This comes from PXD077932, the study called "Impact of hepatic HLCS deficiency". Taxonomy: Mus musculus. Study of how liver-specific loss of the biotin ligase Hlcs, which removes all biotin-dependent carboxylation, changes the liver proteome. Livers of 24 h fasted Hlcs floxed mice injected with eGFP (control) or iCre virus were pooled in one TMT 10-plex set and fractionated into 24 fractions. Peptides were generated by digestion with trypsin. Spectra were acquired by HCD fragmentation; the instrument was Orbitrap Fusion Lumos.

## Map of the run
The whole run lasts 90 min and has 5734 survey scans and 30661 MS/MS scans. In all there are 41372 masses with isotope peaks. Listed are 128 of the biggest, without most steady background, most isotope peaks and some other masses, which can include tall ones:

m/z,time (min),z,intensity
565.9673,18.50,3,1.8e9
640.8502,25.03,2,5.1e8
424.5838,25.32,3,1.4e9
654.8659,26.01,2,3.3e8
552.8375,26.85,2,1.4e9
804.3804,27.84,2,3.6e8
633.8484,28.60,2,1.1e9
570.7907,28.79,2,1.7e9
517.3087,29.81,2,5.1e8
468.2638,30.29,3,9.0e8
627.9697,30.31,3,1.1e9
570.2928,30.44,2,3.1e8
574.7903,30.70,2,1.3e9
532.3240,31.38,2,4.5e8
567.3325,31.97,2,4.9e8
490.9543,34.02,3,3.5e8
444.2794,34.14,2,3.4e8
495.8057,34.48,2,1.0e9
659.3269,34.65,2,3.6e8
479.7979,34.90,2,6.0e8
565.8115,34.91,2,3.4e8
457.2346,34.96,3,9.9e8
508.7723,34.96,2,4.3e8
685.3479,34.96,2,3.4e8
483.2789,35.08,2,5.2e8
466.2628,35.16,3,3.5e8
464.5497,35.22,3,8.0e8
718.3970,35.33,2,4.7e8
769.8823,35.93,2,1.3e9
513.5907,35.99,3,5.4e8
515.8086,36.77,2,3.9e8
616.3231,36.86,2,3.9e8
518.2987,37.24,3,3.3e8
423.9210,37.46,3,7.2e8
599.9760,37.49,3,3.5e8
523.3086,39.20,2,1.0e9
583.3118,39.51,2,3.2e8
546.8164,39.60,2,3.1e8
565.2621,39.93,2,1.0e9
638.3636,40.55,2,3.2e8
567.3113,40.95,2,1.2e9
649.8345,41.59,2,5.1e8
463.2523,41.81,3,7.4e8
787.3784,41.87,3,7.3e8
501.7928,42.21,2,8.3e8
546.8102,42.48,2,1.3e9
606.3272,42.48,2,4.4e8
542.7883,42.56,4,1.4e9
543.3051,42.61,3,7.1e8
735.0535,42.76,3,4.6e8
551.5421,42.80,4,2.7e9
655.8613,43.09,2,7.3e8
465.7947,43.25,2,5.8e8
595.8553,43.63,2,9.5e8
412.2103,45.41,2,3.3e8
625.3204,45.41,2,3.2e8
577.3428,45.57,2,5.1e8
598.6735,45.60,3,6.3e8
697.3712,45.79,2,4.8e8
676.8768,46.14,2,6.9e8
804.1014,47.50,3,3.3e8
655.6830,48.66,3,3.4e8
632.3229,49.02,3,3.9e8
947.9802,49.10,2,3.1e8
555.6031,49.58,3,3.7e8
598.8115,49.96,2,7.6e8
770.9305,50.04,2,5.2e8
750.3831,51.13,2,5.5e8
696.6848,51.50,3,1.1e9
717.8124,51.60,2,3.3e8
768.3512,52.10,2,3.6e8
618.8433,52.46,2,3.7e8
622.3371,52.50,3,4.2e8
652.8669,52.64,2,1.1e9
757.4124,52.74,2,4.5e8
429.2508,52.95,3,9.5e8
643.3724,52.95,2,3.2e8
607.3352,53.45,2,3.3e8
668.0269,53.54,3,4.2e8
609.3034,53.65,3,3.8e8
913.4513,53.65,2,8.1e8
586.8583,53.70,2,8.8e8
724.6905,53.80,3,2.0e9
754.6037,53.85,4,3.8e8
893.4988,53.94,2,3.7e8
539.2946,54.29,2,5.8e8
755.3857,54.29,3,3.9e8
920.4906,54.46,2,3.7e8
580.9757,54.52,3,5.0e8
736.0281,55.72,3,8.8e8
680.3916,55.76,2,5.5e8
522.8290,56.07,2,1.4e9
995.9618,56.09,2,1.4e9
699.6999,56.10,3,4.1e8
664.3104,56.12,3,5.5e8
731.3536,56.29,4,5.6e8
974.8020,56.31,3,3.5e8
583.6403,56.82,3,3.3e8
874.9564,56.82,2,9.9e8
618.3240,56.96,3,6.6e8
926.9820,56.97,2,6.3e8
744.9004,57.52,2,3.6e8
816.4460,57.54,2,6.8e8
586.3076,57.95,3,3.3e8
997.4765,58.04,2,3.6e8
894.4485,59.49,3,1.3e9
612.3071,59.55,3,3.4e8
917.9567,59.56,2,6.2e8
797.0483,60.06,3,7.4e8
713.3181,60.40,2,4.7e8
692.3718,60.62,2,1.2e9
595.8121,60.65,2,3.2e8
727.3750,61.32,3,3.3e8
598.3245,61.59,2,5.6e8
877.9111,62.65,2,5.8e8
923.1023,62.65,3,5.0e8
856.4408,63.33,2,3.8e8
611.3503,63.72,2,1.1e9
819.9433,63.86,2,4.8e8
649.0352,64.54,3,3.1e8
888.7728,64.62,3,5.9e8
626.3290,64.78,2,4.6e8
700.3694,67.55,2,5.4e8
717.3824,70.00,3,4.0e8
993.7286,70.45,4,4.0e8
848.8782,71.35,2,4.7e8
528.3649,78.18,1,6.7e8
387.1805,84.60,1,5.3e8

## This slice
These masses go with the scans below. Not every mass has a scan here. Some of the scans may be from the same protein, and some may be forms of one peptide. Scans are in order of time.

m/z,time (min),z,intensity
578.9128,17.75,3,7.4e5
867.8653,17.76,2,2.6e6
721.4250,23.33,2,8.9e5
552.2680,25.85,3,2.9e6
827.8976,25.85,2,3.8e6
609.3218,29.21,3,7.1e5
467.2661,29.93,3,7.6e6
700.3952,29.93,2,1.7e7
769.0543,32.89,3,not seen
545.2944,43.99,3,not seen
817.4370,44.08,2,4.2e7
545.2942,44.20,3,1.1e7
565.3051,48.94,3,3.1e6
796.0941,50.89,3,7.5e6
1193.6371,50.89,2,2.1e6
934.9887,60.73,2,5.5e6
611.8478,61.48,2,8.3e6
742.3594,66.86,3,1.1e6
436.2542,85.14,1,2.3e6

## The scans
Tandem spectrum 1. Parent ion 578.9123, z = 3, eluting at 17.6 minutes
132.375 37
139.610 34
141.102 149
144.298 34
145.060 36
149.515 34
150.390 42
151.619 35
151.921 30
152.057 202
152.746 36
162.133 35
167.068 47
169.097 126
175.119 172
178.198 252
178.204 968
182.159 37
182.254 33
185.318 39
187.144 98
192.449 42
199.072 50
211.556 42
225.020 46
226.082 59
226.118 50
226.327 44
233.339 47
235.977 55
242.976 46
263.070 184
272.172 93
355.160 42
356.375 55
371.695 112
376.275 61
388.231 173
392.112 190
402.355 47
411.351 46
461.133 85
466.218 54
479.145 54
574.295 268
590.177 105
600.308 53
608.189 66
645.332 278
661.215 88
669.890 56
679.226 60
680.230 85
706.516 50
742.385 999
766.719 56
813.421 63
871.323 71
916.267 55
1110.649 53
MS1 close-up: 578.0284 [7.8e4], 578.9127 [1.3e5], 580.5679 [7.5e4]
Match: M(ox)DESEANEAPAGEAAAR (prob. 0.99)
From: Isoform 3 of Oxidation resistance protein 1 (Oxr1, Q4KMM3-3) (or a close relative)
Ion assignments: 742.385 y8 | 645.332 y7 | 574.295 y6 | 392.112 b3 | 263.070 b2 | 388.231 y4 | 175.119 y1 | 141.102 int. AP-CO | 169.097 int. AP | 371.695 y8²⁺ | 590.177 b5-H2O | 661.215 b6-H2O | 461.133 b4-H2O | 608.189 b5 | 813.421 y9 | 679.226 b6 | 479.145 b4 | 199.072 b2-CH4SO | 226.118 int. PAG | 355.160 int. PAGE

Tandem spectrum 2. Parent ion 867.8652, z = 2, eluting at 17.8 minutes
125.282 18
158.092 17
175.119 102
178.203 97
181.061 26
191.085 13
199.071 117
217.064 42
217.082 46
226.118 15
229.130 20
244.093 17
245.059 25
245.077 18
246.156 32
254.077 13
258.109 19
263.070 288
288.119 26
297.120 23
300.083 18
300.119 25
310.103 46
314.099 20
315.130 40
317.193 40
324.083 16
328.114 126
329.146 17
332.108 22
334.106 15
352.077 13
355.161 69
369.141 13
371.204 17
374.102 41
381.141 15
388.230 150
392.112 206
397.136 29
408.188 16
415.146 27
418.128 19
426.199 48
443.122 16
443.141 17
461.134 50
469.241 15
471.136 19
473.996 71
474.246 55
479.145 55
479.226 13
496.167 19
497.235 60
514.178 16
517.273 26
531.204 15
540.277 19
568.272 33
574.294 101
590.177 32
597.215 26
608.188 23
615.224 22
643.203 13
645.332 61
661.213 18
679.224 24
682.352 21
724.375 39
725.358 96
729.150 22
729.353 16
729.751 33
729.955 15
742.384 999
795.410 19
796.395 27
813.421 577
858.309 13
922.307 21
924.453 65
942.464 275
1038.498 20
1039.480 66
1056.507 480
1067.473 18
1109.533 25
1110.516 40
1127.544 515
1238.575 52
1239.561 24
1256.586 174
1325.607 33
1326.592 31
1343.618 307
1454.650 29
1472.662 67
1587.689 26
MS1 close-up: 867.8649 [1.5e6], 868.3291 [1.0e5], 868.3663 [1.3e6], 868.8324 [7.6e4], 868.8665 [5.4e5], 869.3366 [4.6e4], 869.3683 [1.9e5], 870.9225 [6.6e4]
Same neutral mass as scan 1, at another charge and at about the same time. Recurring here: that scan's b5, b6, y1, y4, y6, y7, y8 and y9.
Match: M(ox)DESEANEAPAGEAAAR (prob. 0.99)
From: Isoform 3 of Oxidation resistance protein 1 (Oxr1, Q4KMM3-3) (or a close relative)
Ion assignments: 742.384 y8 | 813.421 y9 | 1127.544 y12 | 1056.507 y11 | 1343.618 y14 | 263.070 b2 | 942.464 y10 | 392.112 b3 | 1256.586 y13 | 388.230 y4 | 328.114 b3-CH4SO | 199.071 b2-CH4SO | 175.119 y1 | 574.294 y6 | 725.358 y8-NH3 | 355.161 int. PAGE | 1472.662 y15 | 1039.480 y11-NH3 | 924.453 y10-H2O | 645.332 y7 | 497.235 int. PAGEAA | 479.145 b4 | 1238.575 y13-H2O | 461.134 b4-H2O | 426.199 int. PAGEA | 217.082 int. ES | 374.102 b3-H2O | 315.130 int. EAN | 317.193 y3 | 1110.516 y12-NH3 | 724.375 y8-H2O | 1325.607 y14-H2O | 246.156 y2 | 590.177 b5-H2O | 1326.592 y14-NH3 | 1454.650 y15-H2O | 796.395 y9-NH3 | 415.146 b4-CH4SO | 1587.689 y16 | 288.119 int. SEA | 517.273 y5 | 245.059 b2-H2O | 1109.533 y12-H2O | 1239.561 y13-NH3 | 679.224 b6 | 297.120 int. EAN-H2O | 608.188 b5 | 332.108 int. DES | 615.224 b6-CH4SO | 922.307 b8 | 314.099 int. DES-H2O | 229.130 y2-NH3 | 1038.498 y11-H2O | 258.109 int. AGE | 795.410 y9-H2O | 245.077 int. DE | 661.213 b6-H2O | 244.093 int. NE | 371.204 y4-NH3 | 158.092 y1-NH3 | 329.146 int. AGEA | 226.118 int. PAG | 858.309 b8-CH4SO

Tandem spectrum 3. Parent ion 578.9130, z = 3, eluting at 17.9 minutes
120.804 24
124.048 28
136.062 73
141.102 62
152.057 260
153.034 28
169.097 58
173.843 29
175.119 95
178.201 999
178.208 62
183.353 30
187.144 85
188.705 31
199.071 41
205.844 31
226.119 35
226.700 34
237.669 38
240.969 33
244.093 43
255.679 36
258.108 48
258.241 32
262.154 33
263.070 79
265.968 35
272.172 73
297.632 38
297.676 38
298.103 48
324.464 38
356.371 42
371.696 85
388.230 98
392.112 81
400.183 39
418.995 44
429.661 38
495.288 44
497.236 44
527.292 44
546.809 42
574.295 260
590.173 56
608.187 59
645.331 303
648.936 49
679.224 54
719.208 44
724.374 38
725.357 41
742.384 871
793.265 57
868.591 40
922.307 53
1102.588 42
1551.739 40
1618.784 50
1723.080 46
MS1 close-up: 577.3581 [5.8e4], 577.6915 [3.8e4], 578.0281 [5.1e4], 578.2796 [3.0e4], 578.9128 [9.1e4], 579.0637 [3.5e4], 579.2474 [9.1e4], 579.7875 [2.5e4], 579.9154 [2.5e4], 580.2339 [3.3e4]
Same neutral mass as scan 2, in a different charge state and at about the same time. The peaks in common include scan 2's b5, b6, b8, y1, y4, y6, y7 and y8.
Match: M(ox)DESEANEAPAGEAAAR (prob. 0.99)
From: Isoform 3 of Oxidation resistance protein 1 (Oxr1, Q4KMM3-3) (or a close relative)
Ion assignments: 742.384 y8 | 645.331 y7 | 574.295 y6 | 388.230 y4 | 175.119 y1 | 371.696 y8²⁺ | 392.112 b3 | 263.070 b2 | 141.102 int. AP-CO | 608.187 b5 | 169.097 int. AP | 793.265 b7 | 590.173 b5-H2O | 679.224 b6 | 922.307 b8 | 258.108 int. AGE | 497.236 int. PAGEAA | 244.093 int. NE | 725.357 y8-NH3 | 199.071 b2-CH4SO | 724.374 y8-H2O | 226.119 int. PAG

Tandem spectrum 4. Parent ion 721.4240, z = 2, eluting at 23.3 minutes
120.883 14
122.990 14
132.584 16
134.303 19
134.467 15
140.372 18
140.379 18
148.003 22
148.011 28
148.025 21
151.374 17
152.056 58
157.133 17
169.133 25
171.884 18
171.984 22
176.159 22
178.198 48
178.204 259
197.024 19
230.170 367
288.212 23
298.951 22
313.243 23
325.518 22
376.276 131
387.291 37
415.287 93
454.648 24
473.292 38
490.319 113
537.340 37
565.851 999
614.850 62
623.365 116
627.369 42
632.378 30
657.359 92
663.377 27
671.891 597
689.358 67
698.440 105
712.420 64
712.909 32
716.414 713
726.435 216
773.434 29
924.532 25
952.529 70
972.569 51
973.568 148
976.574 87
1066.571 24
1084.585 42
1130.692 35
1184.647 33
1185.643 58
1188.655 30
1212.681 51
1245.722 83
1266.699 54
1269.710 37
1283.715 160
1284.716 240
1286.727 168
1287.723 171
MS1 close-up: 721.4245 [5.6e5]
Match: VPDGK(tmt)PENK(tmt) (prob. 0.99)
From: Inorganic pyrophosphatase 2, mitochondrial (Ppa2, Q91VM9)
Ion assignments: 565.851 y6²⁺ | 716.414 y4 | 671.891 y8²⁺ | 230.170 whole tag | 726.435 b5 | 376.276 y1 | 623.365 y7²⁺ | 490.319 y2 | 698.440 a5 | 415.287 int. GK(tmt) | 1245.722 y7 | 952.529 b7 | 712.420 p-H2O²⁺ | 614.850 y7-NH3²⁺ | 627.369 int. PDGK(tmt) | 473.292 y2-NH3 | 537.340 y5²⁺ | 387.291 int. GK(tmt)-CO | 1130.692 y6 | 712.909 p-NH3²⁺ | 663.377 y8-NH3²⁺ | 169.133 a2 | 924.532 a7 | 1066.571 b8

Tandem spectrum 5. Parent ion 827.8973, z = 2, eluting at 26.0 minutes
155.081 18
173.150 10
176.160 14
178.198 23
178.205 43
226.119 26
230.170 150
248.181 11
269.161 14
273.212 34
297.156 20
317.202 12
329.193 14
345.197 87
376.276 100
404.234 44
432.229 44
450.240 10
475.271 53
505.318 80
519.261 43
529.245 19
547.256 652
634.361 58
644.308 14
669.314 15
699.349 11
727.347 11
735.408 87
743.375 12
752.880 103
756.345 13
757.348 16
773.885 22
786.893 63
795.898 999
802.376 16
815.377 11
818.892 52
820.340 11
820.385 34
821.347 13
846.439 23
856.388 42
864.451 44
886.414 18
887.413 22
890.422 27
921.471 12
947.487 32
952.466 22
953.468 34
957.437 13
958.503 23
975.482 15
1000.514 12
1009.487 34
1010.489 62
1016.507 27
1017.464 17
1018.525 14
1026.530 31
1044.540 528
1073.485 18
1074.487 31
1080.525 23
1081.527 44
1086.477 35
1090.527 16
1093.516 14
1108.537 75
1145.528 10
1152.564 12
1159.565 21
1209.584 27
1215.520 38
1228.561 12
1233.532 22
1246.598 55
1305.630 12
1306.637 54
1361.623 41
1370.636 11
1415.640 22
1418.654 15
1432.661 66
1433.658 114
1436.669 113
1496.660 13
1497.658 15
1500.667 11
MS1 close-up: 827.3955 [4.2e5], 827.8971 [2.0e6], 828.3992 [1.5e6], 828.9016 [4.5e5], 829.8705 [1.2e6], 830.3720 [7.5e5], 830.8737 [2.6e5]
Match: (tmt)-DSDPM(ox)ETEEK(tmt) (prob. 0.99)
From: 26S proteasome non-ATPase regulatory subunit 1 (Psmd1, Q3TXS7)
Ion assignments: 795.898 p-CH4SO²⁺ | 547.256 b3 | 1044.540 y7-CH4SO | 230.170 whole tag | 376.276 y1 | 735.408 y4 | 345.197 b1 | 505.318 y2 | 1108.537 y7 | 634.361 y3 | 1246.598 y9-CH4SO | 818.892 p-H2O²⁺ | 864.451 y5 | 404.234 a2 | 432.229 b2 | 519.261 a3 | 856.388 b6-CH4SO | 1215.520 b9-CH4SO | 1086.477 b8-CH4SO | 947.487 y6-CH4SO | 846.439 y5-H2O | 1159.565 y8-CH4SO | 529.245 b3-H2O | 1090.527 y7-H2O | 644.308 b4 | 957.437 b7-CH4SO | 317.202 a1 | 727.347 b5-CH4SO

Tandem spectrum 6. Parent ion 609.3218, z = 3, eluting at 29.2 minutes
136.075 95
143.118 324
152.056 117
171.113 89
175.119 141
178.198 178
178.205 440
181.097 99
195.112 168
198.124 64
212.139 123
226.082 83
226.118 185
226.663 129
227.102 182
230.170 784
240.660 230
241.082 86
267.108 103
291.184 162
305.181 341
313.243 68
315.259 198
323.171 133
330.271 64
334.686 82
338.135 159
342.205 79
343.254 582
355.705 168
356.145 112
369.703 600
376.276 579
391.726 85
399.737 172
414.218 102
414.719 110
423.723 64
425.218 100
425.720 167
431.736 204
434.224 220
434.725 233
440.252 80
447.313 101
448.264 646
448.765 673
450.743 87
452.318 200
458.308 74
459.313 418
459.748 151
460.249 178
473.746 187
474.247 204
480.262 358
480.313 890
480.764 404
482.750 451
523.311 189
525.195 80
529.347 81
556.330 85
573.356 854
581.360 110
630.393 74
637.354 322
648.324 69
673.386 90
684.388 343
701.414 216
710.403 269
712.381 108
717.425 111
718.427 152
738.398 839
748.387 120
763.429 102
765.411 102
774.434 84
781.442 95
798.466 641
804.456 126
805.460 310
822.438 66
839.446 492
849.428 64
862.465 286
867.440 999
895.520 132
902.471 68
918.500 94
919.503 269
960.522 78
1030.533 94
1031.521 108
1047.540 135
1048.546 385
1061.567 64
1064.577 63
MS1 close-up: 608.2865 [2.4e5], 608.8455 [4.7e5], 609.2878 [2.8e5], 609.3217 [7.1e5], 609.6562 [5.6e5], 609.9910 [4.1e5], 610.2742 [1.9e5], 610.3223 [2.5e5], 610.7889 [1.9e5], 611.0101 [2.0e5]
Match: (tmt)-LHEEEPPQNM(ox)K(tmt) (prob. 0.99)
From: Eukaryotic translation initiation factor 2A (Eif2a, Q8BJW6)
Ion assignments: 867.440 b5 | 480.313 b2 | 573.356 y3-CH4SO | 738.398 b4 | 230.170 whole tag | 448.765 y6-CH4SO²⁺ isotope | 448.264 y6-CH4SO²⁺ | 798.466 y5-CH4SO | 369.703 b4²⁺ | 343.254 b1 | 376.276 y1 | 839.446 a5 | 482.750 b6²⁺ | 459.313 y2-CH4SO | 480.764 y6²⁺ isotope | 480.262 y6²⁺ | 305.181 b3²⁺ | 637.354 y3 | 862.465 y5 | 710.403 a4 | 434.725 b5²⁺ isotope | 240.660 b2²⁺ | 434.224 b5²⁺ | 701.414 y4-CH4SO | 474.247 b6-H2O²⁺ isotope | 431.736 y5²⁺ | 452.318 a2 | 315.259 a1 | 523.311 y2 | 473.746 b6-H2O²⁺ | 399.737 y5-CH4SO²⁺ | 338.135 int. EEP-H2O | 323.171 int. PPQ | 895.520 y6-CH4SO | 748.387 y4-NH3 | 356.145 int. EEP | 581.360 a3 | 765.411 y4 | 425.218 b5-H2O²⁺ | 525.195 int. HEEE | 849.428 b5-H2O

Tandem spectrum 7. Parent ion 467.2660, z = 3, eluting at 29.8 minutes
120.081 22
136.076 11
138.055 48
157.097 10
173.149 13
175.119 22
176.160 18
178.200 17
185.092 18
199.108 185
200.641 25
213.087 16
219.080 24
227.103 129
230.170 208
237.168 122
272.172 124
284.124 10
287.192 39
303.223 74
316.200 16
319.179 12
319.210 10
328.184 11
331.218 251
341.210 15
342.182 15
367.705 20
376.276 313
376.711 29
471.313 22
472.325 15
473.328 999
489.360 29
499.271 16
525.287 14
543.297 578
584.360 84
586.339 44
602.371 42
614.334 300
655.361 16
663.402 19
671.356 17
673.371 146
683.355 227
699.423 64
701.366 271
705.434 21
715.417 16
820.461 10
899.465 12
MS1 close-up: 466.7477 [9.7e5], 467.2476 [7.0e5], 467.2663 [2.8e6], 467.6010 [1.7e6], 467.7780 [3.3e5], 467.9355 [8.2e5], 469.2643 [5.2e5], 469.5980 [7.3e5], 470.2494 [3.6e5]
Match: (tmt)-TPDASPEPK(tmt) (prob. 0.99)
From: 26S proteasome non-ATPase regulatory subunit 1 (Psmd1, Q3TXS7)
Ion assignments: 473.328 y2 | 543.297 b3 | 376.276 y1 | 614.334 b4 | 701.366 b5 | 331.218 b1 | 683.355 b5-H2O | 230.170 whole tag | 199.108 int. PE-CO | 673.371 a5 | 227.103 int. PE | 237.168 y2²⁺ | 584.360 y3-H2O | 303.223 a1 | 699.423 y4 | 586.339 a4 | 602.371 y3 | 185.092 int. SP | 213.087 int. PD | 341.210 y4-H2O²⁺ | 525.287 b3-H2O | 157.097 int. SP-CO | 284.124 int. PDA

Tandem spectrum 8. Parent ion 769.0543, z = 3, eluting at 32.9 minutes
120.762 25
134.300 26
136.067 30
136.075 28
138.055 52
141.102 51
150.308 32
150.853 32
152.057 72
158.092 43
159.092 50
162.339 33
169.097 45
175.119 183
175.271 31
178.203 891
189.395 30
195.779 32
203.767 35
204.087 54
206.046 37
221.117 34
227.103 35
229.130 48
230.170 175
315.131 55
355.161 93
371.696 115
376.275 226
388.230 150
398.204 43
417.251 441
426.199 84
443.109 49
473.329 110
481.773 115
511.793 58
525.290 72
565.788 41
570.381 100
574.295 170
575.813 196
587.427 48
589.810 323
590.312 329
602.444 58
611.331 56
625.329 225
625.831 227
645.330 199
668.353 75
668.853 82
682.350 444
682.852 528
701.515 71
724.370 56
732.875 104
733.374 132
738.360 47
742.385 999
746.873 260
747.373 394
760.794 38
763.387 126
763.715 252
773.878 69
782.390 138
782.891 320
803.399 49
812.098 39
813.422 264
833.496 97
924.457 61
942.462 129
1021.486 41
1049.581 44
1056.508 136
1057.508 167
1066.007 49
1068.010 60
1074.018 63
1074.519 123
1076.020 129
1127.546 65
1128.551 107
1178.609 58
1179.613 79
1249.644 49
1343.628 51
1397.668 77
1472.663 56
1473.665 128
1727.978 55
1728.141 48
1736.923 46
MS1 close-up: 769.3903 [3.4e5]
Relative to scan 3, this peptide measures about 570.42 Da heavier. Recurring here: scan 3's y1, y4, y6, y7, y8 and y8²⁺. Moved by the same mass: that scan's b2 to 833.496 (b3 here), b5 to 1178.609 (b6 here), b6 to 1249.644 (b7 here).
Match: (tmt)-K(tmt)MDESEANEAPAGEAAAR (prob. 0.99)
From: Isoform 3 of Oxidation resistance protein 1 (Oxr1, Q4KMM3-3) (or a close relative)
Ion assignments: 742.385 y8 | 682.852 b8²⁺ isotope | 682.350 b8²⁺ | 417.251 b3²⁺ | 747.373 b9²⁺ isotope | 590.312 b6²⁺ isotope | 589.810 b6²⁺ | 813.422 y9 | 746.873 b9²⁺ | 763.715 p-NH3³⁺ isotope | 625.831 b7²⁺ isotope | 625.329 b7²⁺ | 645.330 y7 | 175.119 y1 | 230.170 whole tag | 574.295 y6 | 1057.508 b17-NH3²⁺ | 388.230 y4 | 782.390 b10²⁺ | 1056.508 y11 | 942.462 y10 | 763.387 p-NH3³⁺ | 371.696 y8²⁺ | 481.773 b4²⁺ | 833.496 b3 | 355.161 int. PAGE | 426.199 int. PAGEA | 1179.613 b6 isotope | 525.290 b5²⁺ | 773.878 b10-NH3²⁺ | 1127.546 y12 | 924.457 y10-H2O | 1178.609 b6 | 1472.663 y15 | 724.370 y8-H2O | 315.131 int. EAN | 141.102 int. AP-CO | 1343.628 y14 | 1249.644 b7 | 587.427 b1 | 229.130 y2-NH3 | 738.360 b9-NH3²⁺ | 169.097 int. AP | 158.092 y1-NH3

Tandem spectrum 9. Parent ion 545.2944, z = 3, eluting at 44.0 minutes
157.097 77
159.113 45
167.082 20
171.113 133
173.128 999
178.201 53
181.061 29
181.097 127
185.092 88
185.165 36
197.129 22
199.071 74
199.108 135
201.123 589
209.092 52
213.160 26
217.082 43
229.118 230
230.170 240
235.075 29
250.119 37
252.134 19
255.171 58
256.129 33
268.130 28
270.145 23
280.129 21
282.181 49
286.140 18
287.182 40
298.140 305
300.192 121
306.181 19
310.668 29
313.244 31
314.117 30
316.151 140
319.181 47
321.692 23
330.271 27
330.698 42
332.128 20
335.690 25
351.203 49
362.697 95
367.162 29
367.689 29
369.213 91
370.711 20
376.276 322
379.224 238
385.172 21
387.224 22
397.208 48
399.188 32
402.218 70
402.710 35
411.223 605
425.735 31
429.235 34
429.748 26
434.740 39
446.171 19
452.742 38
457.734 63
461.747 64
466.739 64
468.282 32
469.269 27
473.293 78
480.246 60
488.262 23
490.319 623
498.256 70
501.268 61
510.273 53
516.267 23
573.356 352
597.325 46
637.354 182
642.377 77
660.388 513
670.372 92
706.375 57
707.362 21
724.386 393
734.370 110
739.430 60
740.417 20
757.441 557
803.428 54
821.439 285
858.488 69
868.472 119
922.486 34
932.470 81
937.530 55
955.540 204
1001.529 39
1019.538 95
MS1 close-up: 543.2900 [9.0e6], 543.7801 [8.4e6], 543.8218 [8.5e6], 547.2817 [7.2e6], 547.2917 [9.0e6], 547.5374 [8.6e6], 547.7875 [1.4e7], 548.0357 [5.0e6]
Match: SLVESVPTPSM(ox)NK(tmt) (prob. 0.99)
From: Inorganic pyrophosphatase 2, mitochondrial (Ppa2, Q91VM9)
Ion assignments: 173.128 a2 | 490.319 y2 | 411.223 y5²⁺ | 201.123 b2 | 757.441 y5-CH4SO | 660.388 y4-CH4SO | 724.386 y4 | 573.356 y3-CH4SO | 376.276 y1 | 298.140 int. VES-H2O | 821.439 y5 | 230.170 whole tag | 379.224 y5-CH4SO²⁺ | 229.118 int. VE | 955.540 y7-CH4SO | 637.354 y3 | 316.151 int. VES | 199.108 int. PT | 171.113 int. PT-CO | 181.097 int. PT-H2O | 300.192 b3 | 362.697 y4²⁺ | 1019.538 y7 | 185.092 int. PS | 473.293 y2-NH3 | 157.097 int. PS-CO | 199.071 int. ES-H2O | 402.218 y5-H2O²⁺ | 498.256 b5-H2O | 858.488 y6-CH4SO | 461.747 y6²⁺ | 501.268 y7-H2O²⁺ | 706.375 y4-H2O | 803.428 y5-H2O | 510.273 y7²⁺ | 282.181 b3-H2O | 319.181 y3²⁺ | 597.325 b6-H2O | 217.082 int. ES | 330.698 y4-CH4SO²⁺ | 287.182 y3-CH4SO²⁺ | 1001.529 y7-H2O | 452.742 y6-H2O²⁺ | 185.165 int. LV-CO | 402.710 y5-NH3²⁺ | 922.486 y6 | 429.235 b4 | 314.117 int. PSM(ox)-H2O | 310.668 y3-NH3²⁺ | 235.075 int. SM(ox) | 268.130 int. TPS-H2O | 213.160 int. LV | 429.748 y6-CH4SO²⁺ | 516.267 b5 | 197.129 int. VP | 707.362 y4-NH3 | 332.128 int. PSM(ox) | 167.082 int. PS-H2O | 446.171 int. PSM(ox)N | 286.140 int. TPS

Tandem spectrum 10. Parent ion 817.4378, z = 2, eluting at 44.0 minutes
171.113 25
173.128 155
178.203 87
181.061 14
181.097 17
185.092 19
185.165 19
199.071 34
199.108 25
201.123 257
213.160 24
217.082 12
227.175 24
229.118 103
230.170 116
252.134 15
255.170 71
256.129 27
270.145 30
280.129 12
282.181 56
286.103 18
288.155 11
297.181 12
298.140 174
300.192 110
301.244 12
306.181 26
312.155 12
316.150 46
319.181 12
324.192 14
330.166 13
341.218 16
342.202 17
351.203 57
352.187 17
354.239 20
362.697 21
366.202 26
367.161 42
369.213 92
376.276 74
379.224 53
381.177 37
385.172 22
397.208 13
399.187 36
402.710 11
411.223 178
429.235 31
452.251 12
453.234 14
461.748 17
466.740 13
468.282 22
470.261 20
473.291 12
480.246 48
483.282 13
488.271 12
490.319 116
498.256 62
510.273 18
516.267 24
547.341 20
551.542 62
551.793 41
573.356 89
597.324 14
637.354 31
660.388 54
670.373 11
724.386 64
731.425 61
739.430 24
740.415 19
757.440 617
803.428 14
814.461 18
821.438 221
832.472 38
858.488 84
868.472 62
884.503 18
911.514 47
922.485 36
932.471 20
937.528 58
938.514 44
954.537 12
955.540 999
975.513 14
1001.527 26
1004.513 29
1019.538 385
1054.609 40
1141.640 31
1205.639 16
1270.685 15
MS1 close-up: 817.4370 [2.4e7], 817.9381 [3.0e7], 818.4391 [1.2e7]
Same neutral mass as scan 9, at another charge and at about the same time. The peaks in common include scan 9's y2, y3, y4, y5, y6, y6²⁺, y7 and y7²⁺.
Match: SLVESVPTPSM(ox)NK(tmt) (prob. 0.99)
From: Inorganic pyrophosphatase 2, mitochondrial (Ppa2, Q91VM9)
Ion assignments: 955.540 y7-CH4SO | 757.440 y5-CH4SO | 1019.538 y7 | 201.123 b2 | 821.438 y5 | 411.223 b4-H2O | 298.140 int. VES-H2O | 173.128 a2 | 490.319 y2 | 230.170 whole tag | 300.192 b3 | 573.356 y3-CH4SO | 858.488 y6-CH4SO | 376.276 y1 | 724.386 y4 | 498.256 b5-H2O | 282.181 b3-H2O | 660.388 y4-CH4SO | 316.150 int. VES | 1054.609 y8-CH4SO | 922.485 y6 | 637.354 y3 | 429.235 b4 | 1141.640 y9-CH4SO | 1001.527 y7-H2O | 516.267 b5 | 510.273 y7²⁺ | 461.748 y6²⁺ | 342.202 int. LVE | 1205.639 y9 | 1270.685 y10-CH4SO | 597.324 b6-H2O | 324.192 int. LVE-H2O | 803.428 y5-H2O | 453.234 y6-NH3²⁺ | 473.291 y2-NH3 | 488.271 a5

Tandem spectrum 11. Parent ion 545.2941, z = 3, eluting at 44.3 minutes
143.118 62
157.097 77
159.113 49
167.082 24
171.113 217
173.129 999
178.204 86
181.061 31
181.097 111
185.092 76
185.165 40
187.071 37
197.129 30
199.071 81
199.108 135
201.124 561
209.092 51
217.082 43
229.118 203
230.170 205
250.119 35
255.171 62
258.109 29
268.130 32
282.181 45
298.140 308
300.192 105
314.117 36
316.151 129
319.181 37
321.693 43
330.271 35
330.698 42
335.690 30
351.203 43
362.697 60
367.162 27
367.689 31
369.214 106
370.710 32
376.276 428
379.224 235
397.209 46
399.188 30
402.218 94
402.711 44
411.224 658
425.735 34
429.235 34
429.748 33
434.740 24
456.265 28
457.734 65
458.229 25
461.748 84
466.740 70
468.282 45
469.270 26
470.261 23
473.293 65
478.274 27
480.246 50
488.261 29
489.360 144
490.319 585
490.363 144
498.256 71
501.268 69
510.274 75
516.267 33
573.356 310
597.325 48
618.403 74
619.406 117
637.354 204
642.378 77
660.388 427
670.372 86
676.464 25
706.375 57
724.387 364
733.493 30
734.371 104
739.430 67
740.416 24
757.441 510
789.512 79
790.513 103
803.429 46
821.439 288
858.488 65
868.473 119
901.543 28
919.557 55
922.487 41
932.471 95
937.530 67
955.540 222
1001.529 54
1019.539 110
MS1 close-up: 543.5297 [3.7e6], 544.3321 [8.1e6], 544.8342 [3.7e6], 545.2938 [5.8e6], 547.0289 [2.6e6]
The same neutral mass as scan 10, at another charge and at about the same time. The peaks in common include scan 10's y2, y3, y4, y5, y6, y6²⁺, y7 and y7²⁺.
Match: SLVESVPTPSM(ox)NK(tmt) (prob. 0.99)
From: Inorganic pyrophosphatase 2, mitochondrial (Ppa2, Q91VM9)
Ion assignments: 173.129 a2 | 411.224 y5²⁺ | 490.319 y2 | 201.124 b2 | 757.441 y5-CH4SO | 376.276 y1 | 660.388 y4-CH4SO | 724.387 y4 | 573.356 y3-CH4SO | 298.140 int. VES-H2O | 821.439 y5 | 379.224 y5-CH4SO²⁺ | 955.540 y7-CH4SO | 171.113 int. PT-CO | 230.170 whole tag | 637.354 y3 | 229.118 int. VE | 199.108 int. PT | 316.151 int. VES | 181.097 int. PT-H2O | 1019.539 y7 | 300.192 b3 | 402.218 y5-H2O²⁺ | 461.748 y6²⁺ | 199.071 int. ES-H2O | 157.097 int. PS-CO | 185.092 int. PS | 510.274 y7²⁺ | 498.256 b5-H2O | 501.268 y7-H2O²⁺ | 858.488 y6-CH4SO | 473.293 y2-NH3 | 362.697 y4²⁺ | 706.375 y4-H2O | 1001.529 y7-H2O | 597.325 b6-H2O | 803.429 y5-H2O | 282.181 b3-H2O | 402.711 y5-NH3²⁺ | 217.082 int. ES | 330.698 y4-CH4SO²⁺ | 922.487 y6 | 319.181 y3²⁺ | 429.235 b4 | 429.748 y6-CH4SO²⁺ | 516.267 b5 | 197.129 int. VP | 478.274 y7-CH4SO²⁺ | 167.082 int. PS-H2O

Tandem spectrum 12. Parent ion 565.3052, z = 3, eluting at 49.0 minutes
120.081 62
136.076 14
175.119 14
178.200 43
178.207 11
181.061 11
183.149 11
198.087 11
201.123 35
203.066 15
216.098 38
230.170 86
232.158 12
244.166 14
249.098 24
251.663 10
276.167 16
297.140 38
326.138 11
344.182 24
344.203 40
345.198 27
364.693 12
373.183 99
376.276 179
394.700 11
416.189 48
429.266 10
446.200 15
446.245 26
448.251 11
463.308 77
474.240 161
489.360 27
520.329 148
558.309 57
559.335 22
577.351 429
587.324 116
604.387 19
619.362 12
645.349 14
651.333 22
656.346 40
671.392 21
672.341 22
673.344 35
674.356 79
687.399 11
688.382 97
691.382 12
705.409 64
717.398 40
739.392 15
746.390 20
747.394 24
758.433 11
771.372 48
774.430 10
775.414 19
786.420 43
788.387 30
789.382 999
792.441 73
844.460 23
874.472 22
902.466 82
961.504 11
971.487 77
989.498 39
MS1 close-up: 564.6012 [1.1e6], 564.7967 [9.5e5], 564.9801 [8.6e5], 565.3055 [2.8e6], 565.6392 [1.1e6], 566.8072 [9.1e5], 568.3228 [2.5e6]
Match: (tmt)-DELSDISQGGSK(tmt) (prob. 0.99)
From: C-Jun-amino-terminal kinase-interacting protein 4 (Spag9, Q58A65)
Ion assignments: 789.382 b5 | 577.351 y4 | 376.276 y1 | 474.240 b2 | 520.329 y3 | 587.324 b3 | 688.382 y5-NH3 | 230.170 whole tag | 902.466 b6 | 674.356 b4 | 463.308 y2 | 971.487 b7-H2O | 792.441 y6 | 705.409 y5 | 771.372 b5-H2O | 656.346 b4-H2O | 344.203 y5-H2O²⁺ | 989.498 b7 | 216.098 int. SQ | 201.123 int. LS | 345.198 b1 | 446.245 a2 | 559.335 a3 | 874.472 a6 | 775.414 y6-NH3 | 203.066 int. SD | 232.158 y2²⁺ | 687.399 y5-H2O | 198.087 int. SQ-H2O | 961.504 a7 | 251.663 y3-H2O²⁺ | 774.430 y6-H2O

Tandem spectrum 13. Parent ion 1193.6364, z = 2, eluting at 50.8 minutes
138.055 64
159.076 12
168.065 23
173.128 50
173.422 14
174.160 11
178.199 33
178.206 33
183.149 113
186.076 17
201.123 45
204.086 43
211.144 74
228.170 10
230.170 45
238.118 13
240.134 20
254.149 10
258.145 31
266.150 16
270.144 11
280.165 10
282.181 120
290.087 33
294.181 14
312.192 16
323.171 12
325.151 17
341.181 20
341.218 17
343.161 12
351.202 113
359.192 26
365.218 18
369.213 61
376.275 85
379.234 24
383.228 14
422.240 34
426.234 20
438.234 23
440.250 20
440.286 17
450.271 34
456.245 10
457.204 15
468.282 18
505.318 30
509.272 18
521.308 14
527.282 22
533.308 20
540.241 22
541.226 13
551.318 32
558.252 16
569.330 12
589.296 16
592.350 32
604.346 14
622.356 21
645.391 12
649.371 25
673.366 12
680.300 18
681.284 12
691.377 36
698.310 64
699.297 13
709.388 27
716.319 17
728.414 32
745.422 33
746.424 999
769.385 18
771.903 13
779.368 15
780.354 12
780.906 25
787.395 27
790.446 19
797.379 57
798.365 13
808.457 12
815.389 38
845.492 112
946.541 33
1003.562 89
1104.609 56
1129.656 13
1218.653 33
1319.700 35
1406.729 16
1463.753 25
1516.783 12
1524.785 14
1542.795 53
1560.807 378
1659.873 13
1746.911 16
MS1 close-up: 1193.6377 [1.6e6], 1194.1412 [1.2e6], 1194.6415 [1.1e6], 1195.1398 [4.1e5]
Match: TVGTPIASVPGSTNTGTVPGSEK(tmt) (prob. 0.99)
From: 26S proteasome non-ATPase regulatory subunit 1 (Psmd1, Q3TXS7)
Ion assignments: 746.424 y5 | 1560.807 y14 | 282.181 int. PIA | 183.149 int. PI-CO | 845.492 y6 | 1003.562 y8 | 376.275 y1 | 211.144 int. PI | 369.213 int. GTPI | 1104.609 y9 | 1542.795 y14-H2O | 173.128 a2 | 230.170 whole tag | 201.123 b2 | 1319.700 y11 | 1218.653 y10 | 946.541 y7 | 551.318 b6-H2O | 728.414 y5-H2O | 592.350 y3 | 258.145 b3 | 505.318 y2 | 709.388 b8-H2O | 359.192 b4 | 780.906 y14²⁺ | 649.371 y4 | 1463.753 y13 | 438.234 b5-H2O | 622.356 b7-H2O | 240.134 b3-H2O | 341.181 b4-H2O | 468.282 int. PIASV | 1746.911 y16 | 312.192 int. TPI | 1406.729 y12 | 558.252 int. PGSTNT | 457.204 int. PGSTN | 294.181 int. TPI-H2O | 383.228 int. TPIA | 1659.873 y15 | 771.903 y14-H2O²⁺ | 343.161 int. PGST | 808.457 b9-H2O | 569.330 b6 | 159.076 int. GT | 456.245 b5 | 254.149 int. VPG

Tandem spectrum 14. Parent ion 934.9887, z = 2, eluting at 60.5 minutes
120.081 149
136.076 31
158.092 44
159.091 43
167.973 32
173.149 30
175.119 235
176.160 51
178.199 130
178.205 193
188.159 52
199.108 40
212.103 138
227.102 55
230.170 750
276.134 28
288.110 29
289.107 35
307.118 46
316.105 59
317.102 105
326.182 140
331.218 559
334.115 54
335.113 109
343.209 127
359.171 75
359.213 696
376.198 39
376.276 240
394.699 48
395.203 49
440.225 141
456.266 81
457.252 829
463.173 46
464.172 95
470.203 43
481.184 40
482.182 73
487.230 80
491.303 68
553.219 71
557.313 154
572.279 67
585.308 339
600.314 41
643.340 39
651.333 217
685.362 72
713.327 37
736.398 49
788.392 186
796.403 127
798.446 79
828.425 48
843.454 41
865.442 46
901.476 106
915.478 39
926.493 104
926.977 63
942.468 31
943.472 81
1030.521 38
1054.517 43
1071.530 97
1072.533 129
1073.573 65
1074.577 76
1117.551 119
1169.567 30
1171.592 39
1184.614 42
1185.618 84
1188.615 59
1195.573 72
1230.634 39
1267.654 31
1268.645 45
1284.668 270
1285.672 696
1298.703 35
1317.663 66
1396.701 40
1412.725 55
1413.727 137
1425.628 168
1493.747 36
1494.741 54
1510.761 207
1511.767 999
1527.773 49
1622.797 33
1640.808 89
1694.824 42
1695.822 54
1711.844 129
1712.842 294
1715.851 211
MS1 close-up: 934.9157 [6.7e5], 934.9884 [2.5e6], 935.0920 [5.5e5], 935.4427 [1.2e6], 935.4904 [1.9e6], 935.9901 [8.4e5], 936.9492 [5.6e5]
Match: (tmt)-EPEPNFQLLDNPAR (prob. 0.99)
From: 26S proteasome non-ATPase regulatory subunit 1 (Psmd1, Q3TXS7)
Ion assignments: 457.252 y4 | 230.170 whole tag | 359.213 b1 | 331.218 a1 | 585.308 b3 | 1284.668 y11 | 175.119 y1 | 1510.761 y13 | 557.313 a3 | 120.081 imm(F) | 440.225 y4-NH3 | 326.182 y3-NH3 | 212.103 int. PN | 1072.533 b7 isotope | 796.403 b5 | 343.209 y3 | 1071.530 b7 | 943.472 b6 | 456.266 b2 | 487.230 int. PNFQ | 798.446 y7 | 1074.577 y9 isotope | 359.171 int. PNF | 685.362 y6 | 572.279 y5 | 1073.573 y9 | 1412.725 b10 | 227.102 int. PE | 1494.741 y13-NH3 isotope | 158.092 y1-NH3 | 1184.614 b8 | 600.314 int. PNFQL | 199.108 int. PE-CO | 915.478 a6 | 713.327 int. PEPNFQ | 1493.747 y13-NH3 | 276.134 int. FQ

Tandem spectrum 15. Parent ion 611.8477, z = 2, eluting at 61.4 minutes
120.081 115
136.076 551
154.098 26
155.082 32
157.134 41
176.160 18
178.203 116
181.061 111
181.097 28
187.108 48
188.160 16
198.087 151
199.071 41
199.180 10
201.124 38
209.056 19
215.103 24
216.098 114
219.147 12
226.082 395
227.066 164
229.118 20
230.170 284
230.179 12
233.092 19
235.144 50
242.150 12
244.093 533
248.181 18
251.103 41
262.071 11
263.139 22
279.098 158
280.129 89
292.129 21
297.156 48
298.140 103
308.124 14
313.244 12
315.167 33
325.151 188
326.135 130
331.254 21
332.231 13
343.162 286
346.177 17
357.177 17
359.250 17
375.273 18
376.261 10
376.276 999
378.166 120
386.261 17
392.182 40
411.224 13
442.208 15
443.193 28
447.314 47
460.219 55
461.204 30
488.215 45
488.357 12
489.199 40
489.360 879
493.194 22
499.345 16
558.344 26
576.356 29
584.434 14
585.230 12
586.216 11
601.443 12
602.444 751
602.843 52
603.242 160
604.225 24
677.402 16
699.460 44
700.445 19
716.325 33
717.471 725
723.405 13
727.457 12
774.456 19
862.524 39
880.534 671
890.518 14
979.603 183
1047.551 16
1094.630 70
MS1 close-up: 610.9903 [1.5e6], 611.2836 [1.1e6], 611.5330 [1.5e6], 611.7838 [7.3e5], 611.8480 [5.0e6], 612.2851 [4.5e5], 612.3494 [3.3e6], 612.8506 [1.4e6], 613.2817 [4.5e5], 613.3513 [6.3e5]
Match: QDVYDLLK(tmt) (prob. 0.99)
From: 26S proteasome non-ATPase regulatory subunit 1 (Psmd1, Q3TXS7)
Ion assignments: 376.276 y1 | 489.360 y2 | 602.444 y3 | 717.471 y4 | 880.534 y5 | 136.076 imm(Y) | 244.093 b2 | 226.082 b2-H2O | 343.162 b3 | 230.170 whole tag | 325.151 b3-H2O | 979.603 y6 | 227.066 b2-NH3 | 603.242 b5-H2O | 279.098 int. YD | 326.135 b3-NH3 | 378.166 int. DVY | 216.098 a2 | 1094.630 y7 | 602.843 p-H2O²⁺ | 235.144 int. VY-CO | 187.108 int. DV-CO | 488.215 b4-H2O | 699.460 y4-H2O | 251.103 int. YD-CO | 392.182 int. YDL | 489.199 b4-NH3 | 862.524 y5-H2O | 201.124 int. DL-CO | 716.325 b6-H2O | 315.167 a3 | 604.225 b5-NH3 | 215.103 int. DV | 263.139 int. VY | 493.194 int. DVYD | 229.118 int. DL | 700.445 y4-NH3 | 359.250 y1-NH3 | 584.434 y3-H2O

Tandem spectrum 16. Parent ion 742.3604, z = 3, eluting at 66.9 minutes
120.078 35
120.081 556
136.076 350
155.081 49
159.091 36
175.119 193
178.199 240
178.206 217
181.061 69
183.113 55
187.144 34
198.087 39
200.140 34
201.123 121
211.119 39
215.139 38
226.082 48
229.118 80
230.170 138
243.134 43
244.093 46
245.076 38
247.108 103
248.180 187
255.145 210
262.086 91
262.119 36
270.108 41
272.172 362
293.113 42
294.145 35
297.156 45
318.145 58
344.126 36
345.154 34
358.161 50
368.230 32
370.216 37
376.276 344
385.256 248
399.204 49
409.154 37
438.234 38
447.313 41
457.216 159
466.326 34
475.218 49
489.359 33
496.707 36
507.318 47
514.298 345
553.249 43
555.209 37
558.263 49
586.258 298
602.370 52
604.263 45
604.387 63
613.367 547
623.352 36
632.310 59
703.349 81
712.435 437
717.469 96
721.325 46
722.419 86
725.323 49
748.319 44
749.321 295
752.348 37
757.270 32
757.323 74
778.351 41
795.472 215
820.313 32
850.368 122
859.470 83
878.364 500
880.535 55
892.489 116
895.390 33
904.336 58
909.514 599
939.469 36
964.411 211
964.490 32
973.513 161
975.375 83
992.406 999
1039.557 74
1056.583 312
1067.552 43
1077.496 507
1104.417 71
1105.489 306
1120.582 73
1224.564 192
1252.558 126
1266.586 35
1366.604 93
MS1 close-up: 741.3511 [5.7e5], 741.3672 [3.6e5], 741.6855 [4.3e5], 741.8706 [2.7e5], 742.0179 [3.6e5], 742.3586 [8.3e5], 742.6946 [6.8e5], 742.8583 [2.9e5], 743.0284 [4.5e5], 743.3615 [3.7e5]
Match: ARNDEYENLFNM(ox)VVEIPR (prob. 0.99)
From: Inorganic pyrophosphatase 2, mitochondrial (Ppa2, Q91VM9)
Ion assignments: 992.406 b8 | 909.514 y8-CH4SO | 120.081 imm(F) | 613.367 y5 | 1077.496 a9 | 878.364 b7 | 712.435 y6 | 272.172 y2 | 136.076 imm(Y) | 514.298 y4 | 1056.583 y9-CH4SO | 1105.489 b9 | 586.258 b5 | 749.321 b6 | 385.256 y3 | 795.472 y7-CH4SO | 964.411 a8 | 255.145 y2-NH3 | 175.119 y1 | 1224.564 a10 | 973.513 y8 | 457.216 b4 | 1252.558 b10 | 850.368 a7 | 201.123 int. VE-CO | 1366.604 b11 | 262.086 int. NM(ox) | 859.470 y7 | 975.375 b8-NH3 | 229.118 int. VE | 757.323 b12²⁺ | 1120.582 y9 | 558.263 a5 | 475.218 int. M(ox)VVE | 226.082 int. EN-H2O | 721.325 a6 | 244.093 int. EN | 748.319 b12-H2O²⁺ | 243.134 int. EI | 553.249 b9²⁺ | 293.113 int. EY | 211.119 b2-NH3 | 215.139 int. EI-CO | 245.076 int. DE | 409.154 int. FNM(ox) | 496.707 b8²⁺ | 262.119 int. FN | 368.230 y3-NH3

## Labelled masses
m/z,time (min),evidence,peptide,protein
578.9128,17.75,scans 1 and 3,M(ox)DESEANEAPAGEAAAR,Oxr1 (or a close relative)
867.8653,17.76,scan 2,M(ox)DESEANEAPAGEAAAR,Oxr1 (or a close relative)
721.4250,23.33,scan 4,VPDGK(tmt)PENK(tmt),Ppa2
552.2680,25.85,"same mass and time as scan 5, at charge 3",(tmt)-DSDPM(ox)ETEEK(tmt),Psmd1
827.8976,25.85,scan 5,(tmt)-DSDPM(ox)ETEEK(tmt),Psmd1
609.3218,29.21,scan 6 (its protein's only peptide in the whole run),(tmt)-LHEEEPPQNM(ox)K(tmt),Eif2a (rests on one peptide)
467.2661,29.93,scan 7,(tmt)-TPDASPEPK(tmt),Psmd1
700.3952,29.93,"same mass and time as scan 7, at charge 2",(tmt)-TPDASPEPK(tmt),Psmd1
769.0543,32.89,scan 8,(tmt)-K(tmt)MDESEANEAPAGEAAAR,Oxr1 (or a close relative)
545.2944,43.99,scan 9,SLVESVPTPSM(ox)NK(tmt),Ppa2
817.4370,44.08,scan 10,SLVESVPTPSM(ox)NK(tmt),Ppa2
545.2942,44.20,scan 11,SLVESVPTPSM(ox)NK(tmt),Ppa2
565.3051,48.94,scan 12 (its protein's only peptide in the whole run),(tmt)-DELSDISQGGSK(tmt),Spag9 (rests on one peptide)
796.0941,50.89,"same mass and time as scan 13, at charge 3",TVGTPIASVPGSTNTGTVPGSEK(tmt),Psmd1
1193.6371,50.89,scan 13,TVGTPIASVPGSTNTGTVPGSEK(tmt),Psmd1
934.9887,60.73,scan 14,(tmt)-EPEPNFQLLDNPAR,Psmd1
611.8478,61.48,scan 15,QDVYDLLK(tmt),Psmd1
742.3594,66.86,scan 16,ARNDEYENLFNM(ox)VVEIPR,Ppa2
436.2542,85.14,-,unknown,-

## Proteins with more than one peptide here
- Scans 1, 2, 3 and 8: 2 peptides of Isoform 3 of Oxidation resistance protein 1 (Oxr1, Q4KMM3-3). These scans cover residues 537-554 of its 751 residues. Each could also come from a close relative.
- Scans 4, 9, 10, 11 and 16: 3 peptides of Inorganic pyrophosphatase 2, mitochondrial (Ppa2, Q91VM9). These scans cover residues 78-95, 238-246 and 304-316 of its 330 residues.
- Scans 5, 7, 13, 14 and 15: 5 peptides of 26S proteasome non-ATPase regulatory subunit 1 (Psmd1, Q3TXS7). These scans cover residues 270-302, 311-319, 491-498 and 870-883 of its 953 residues.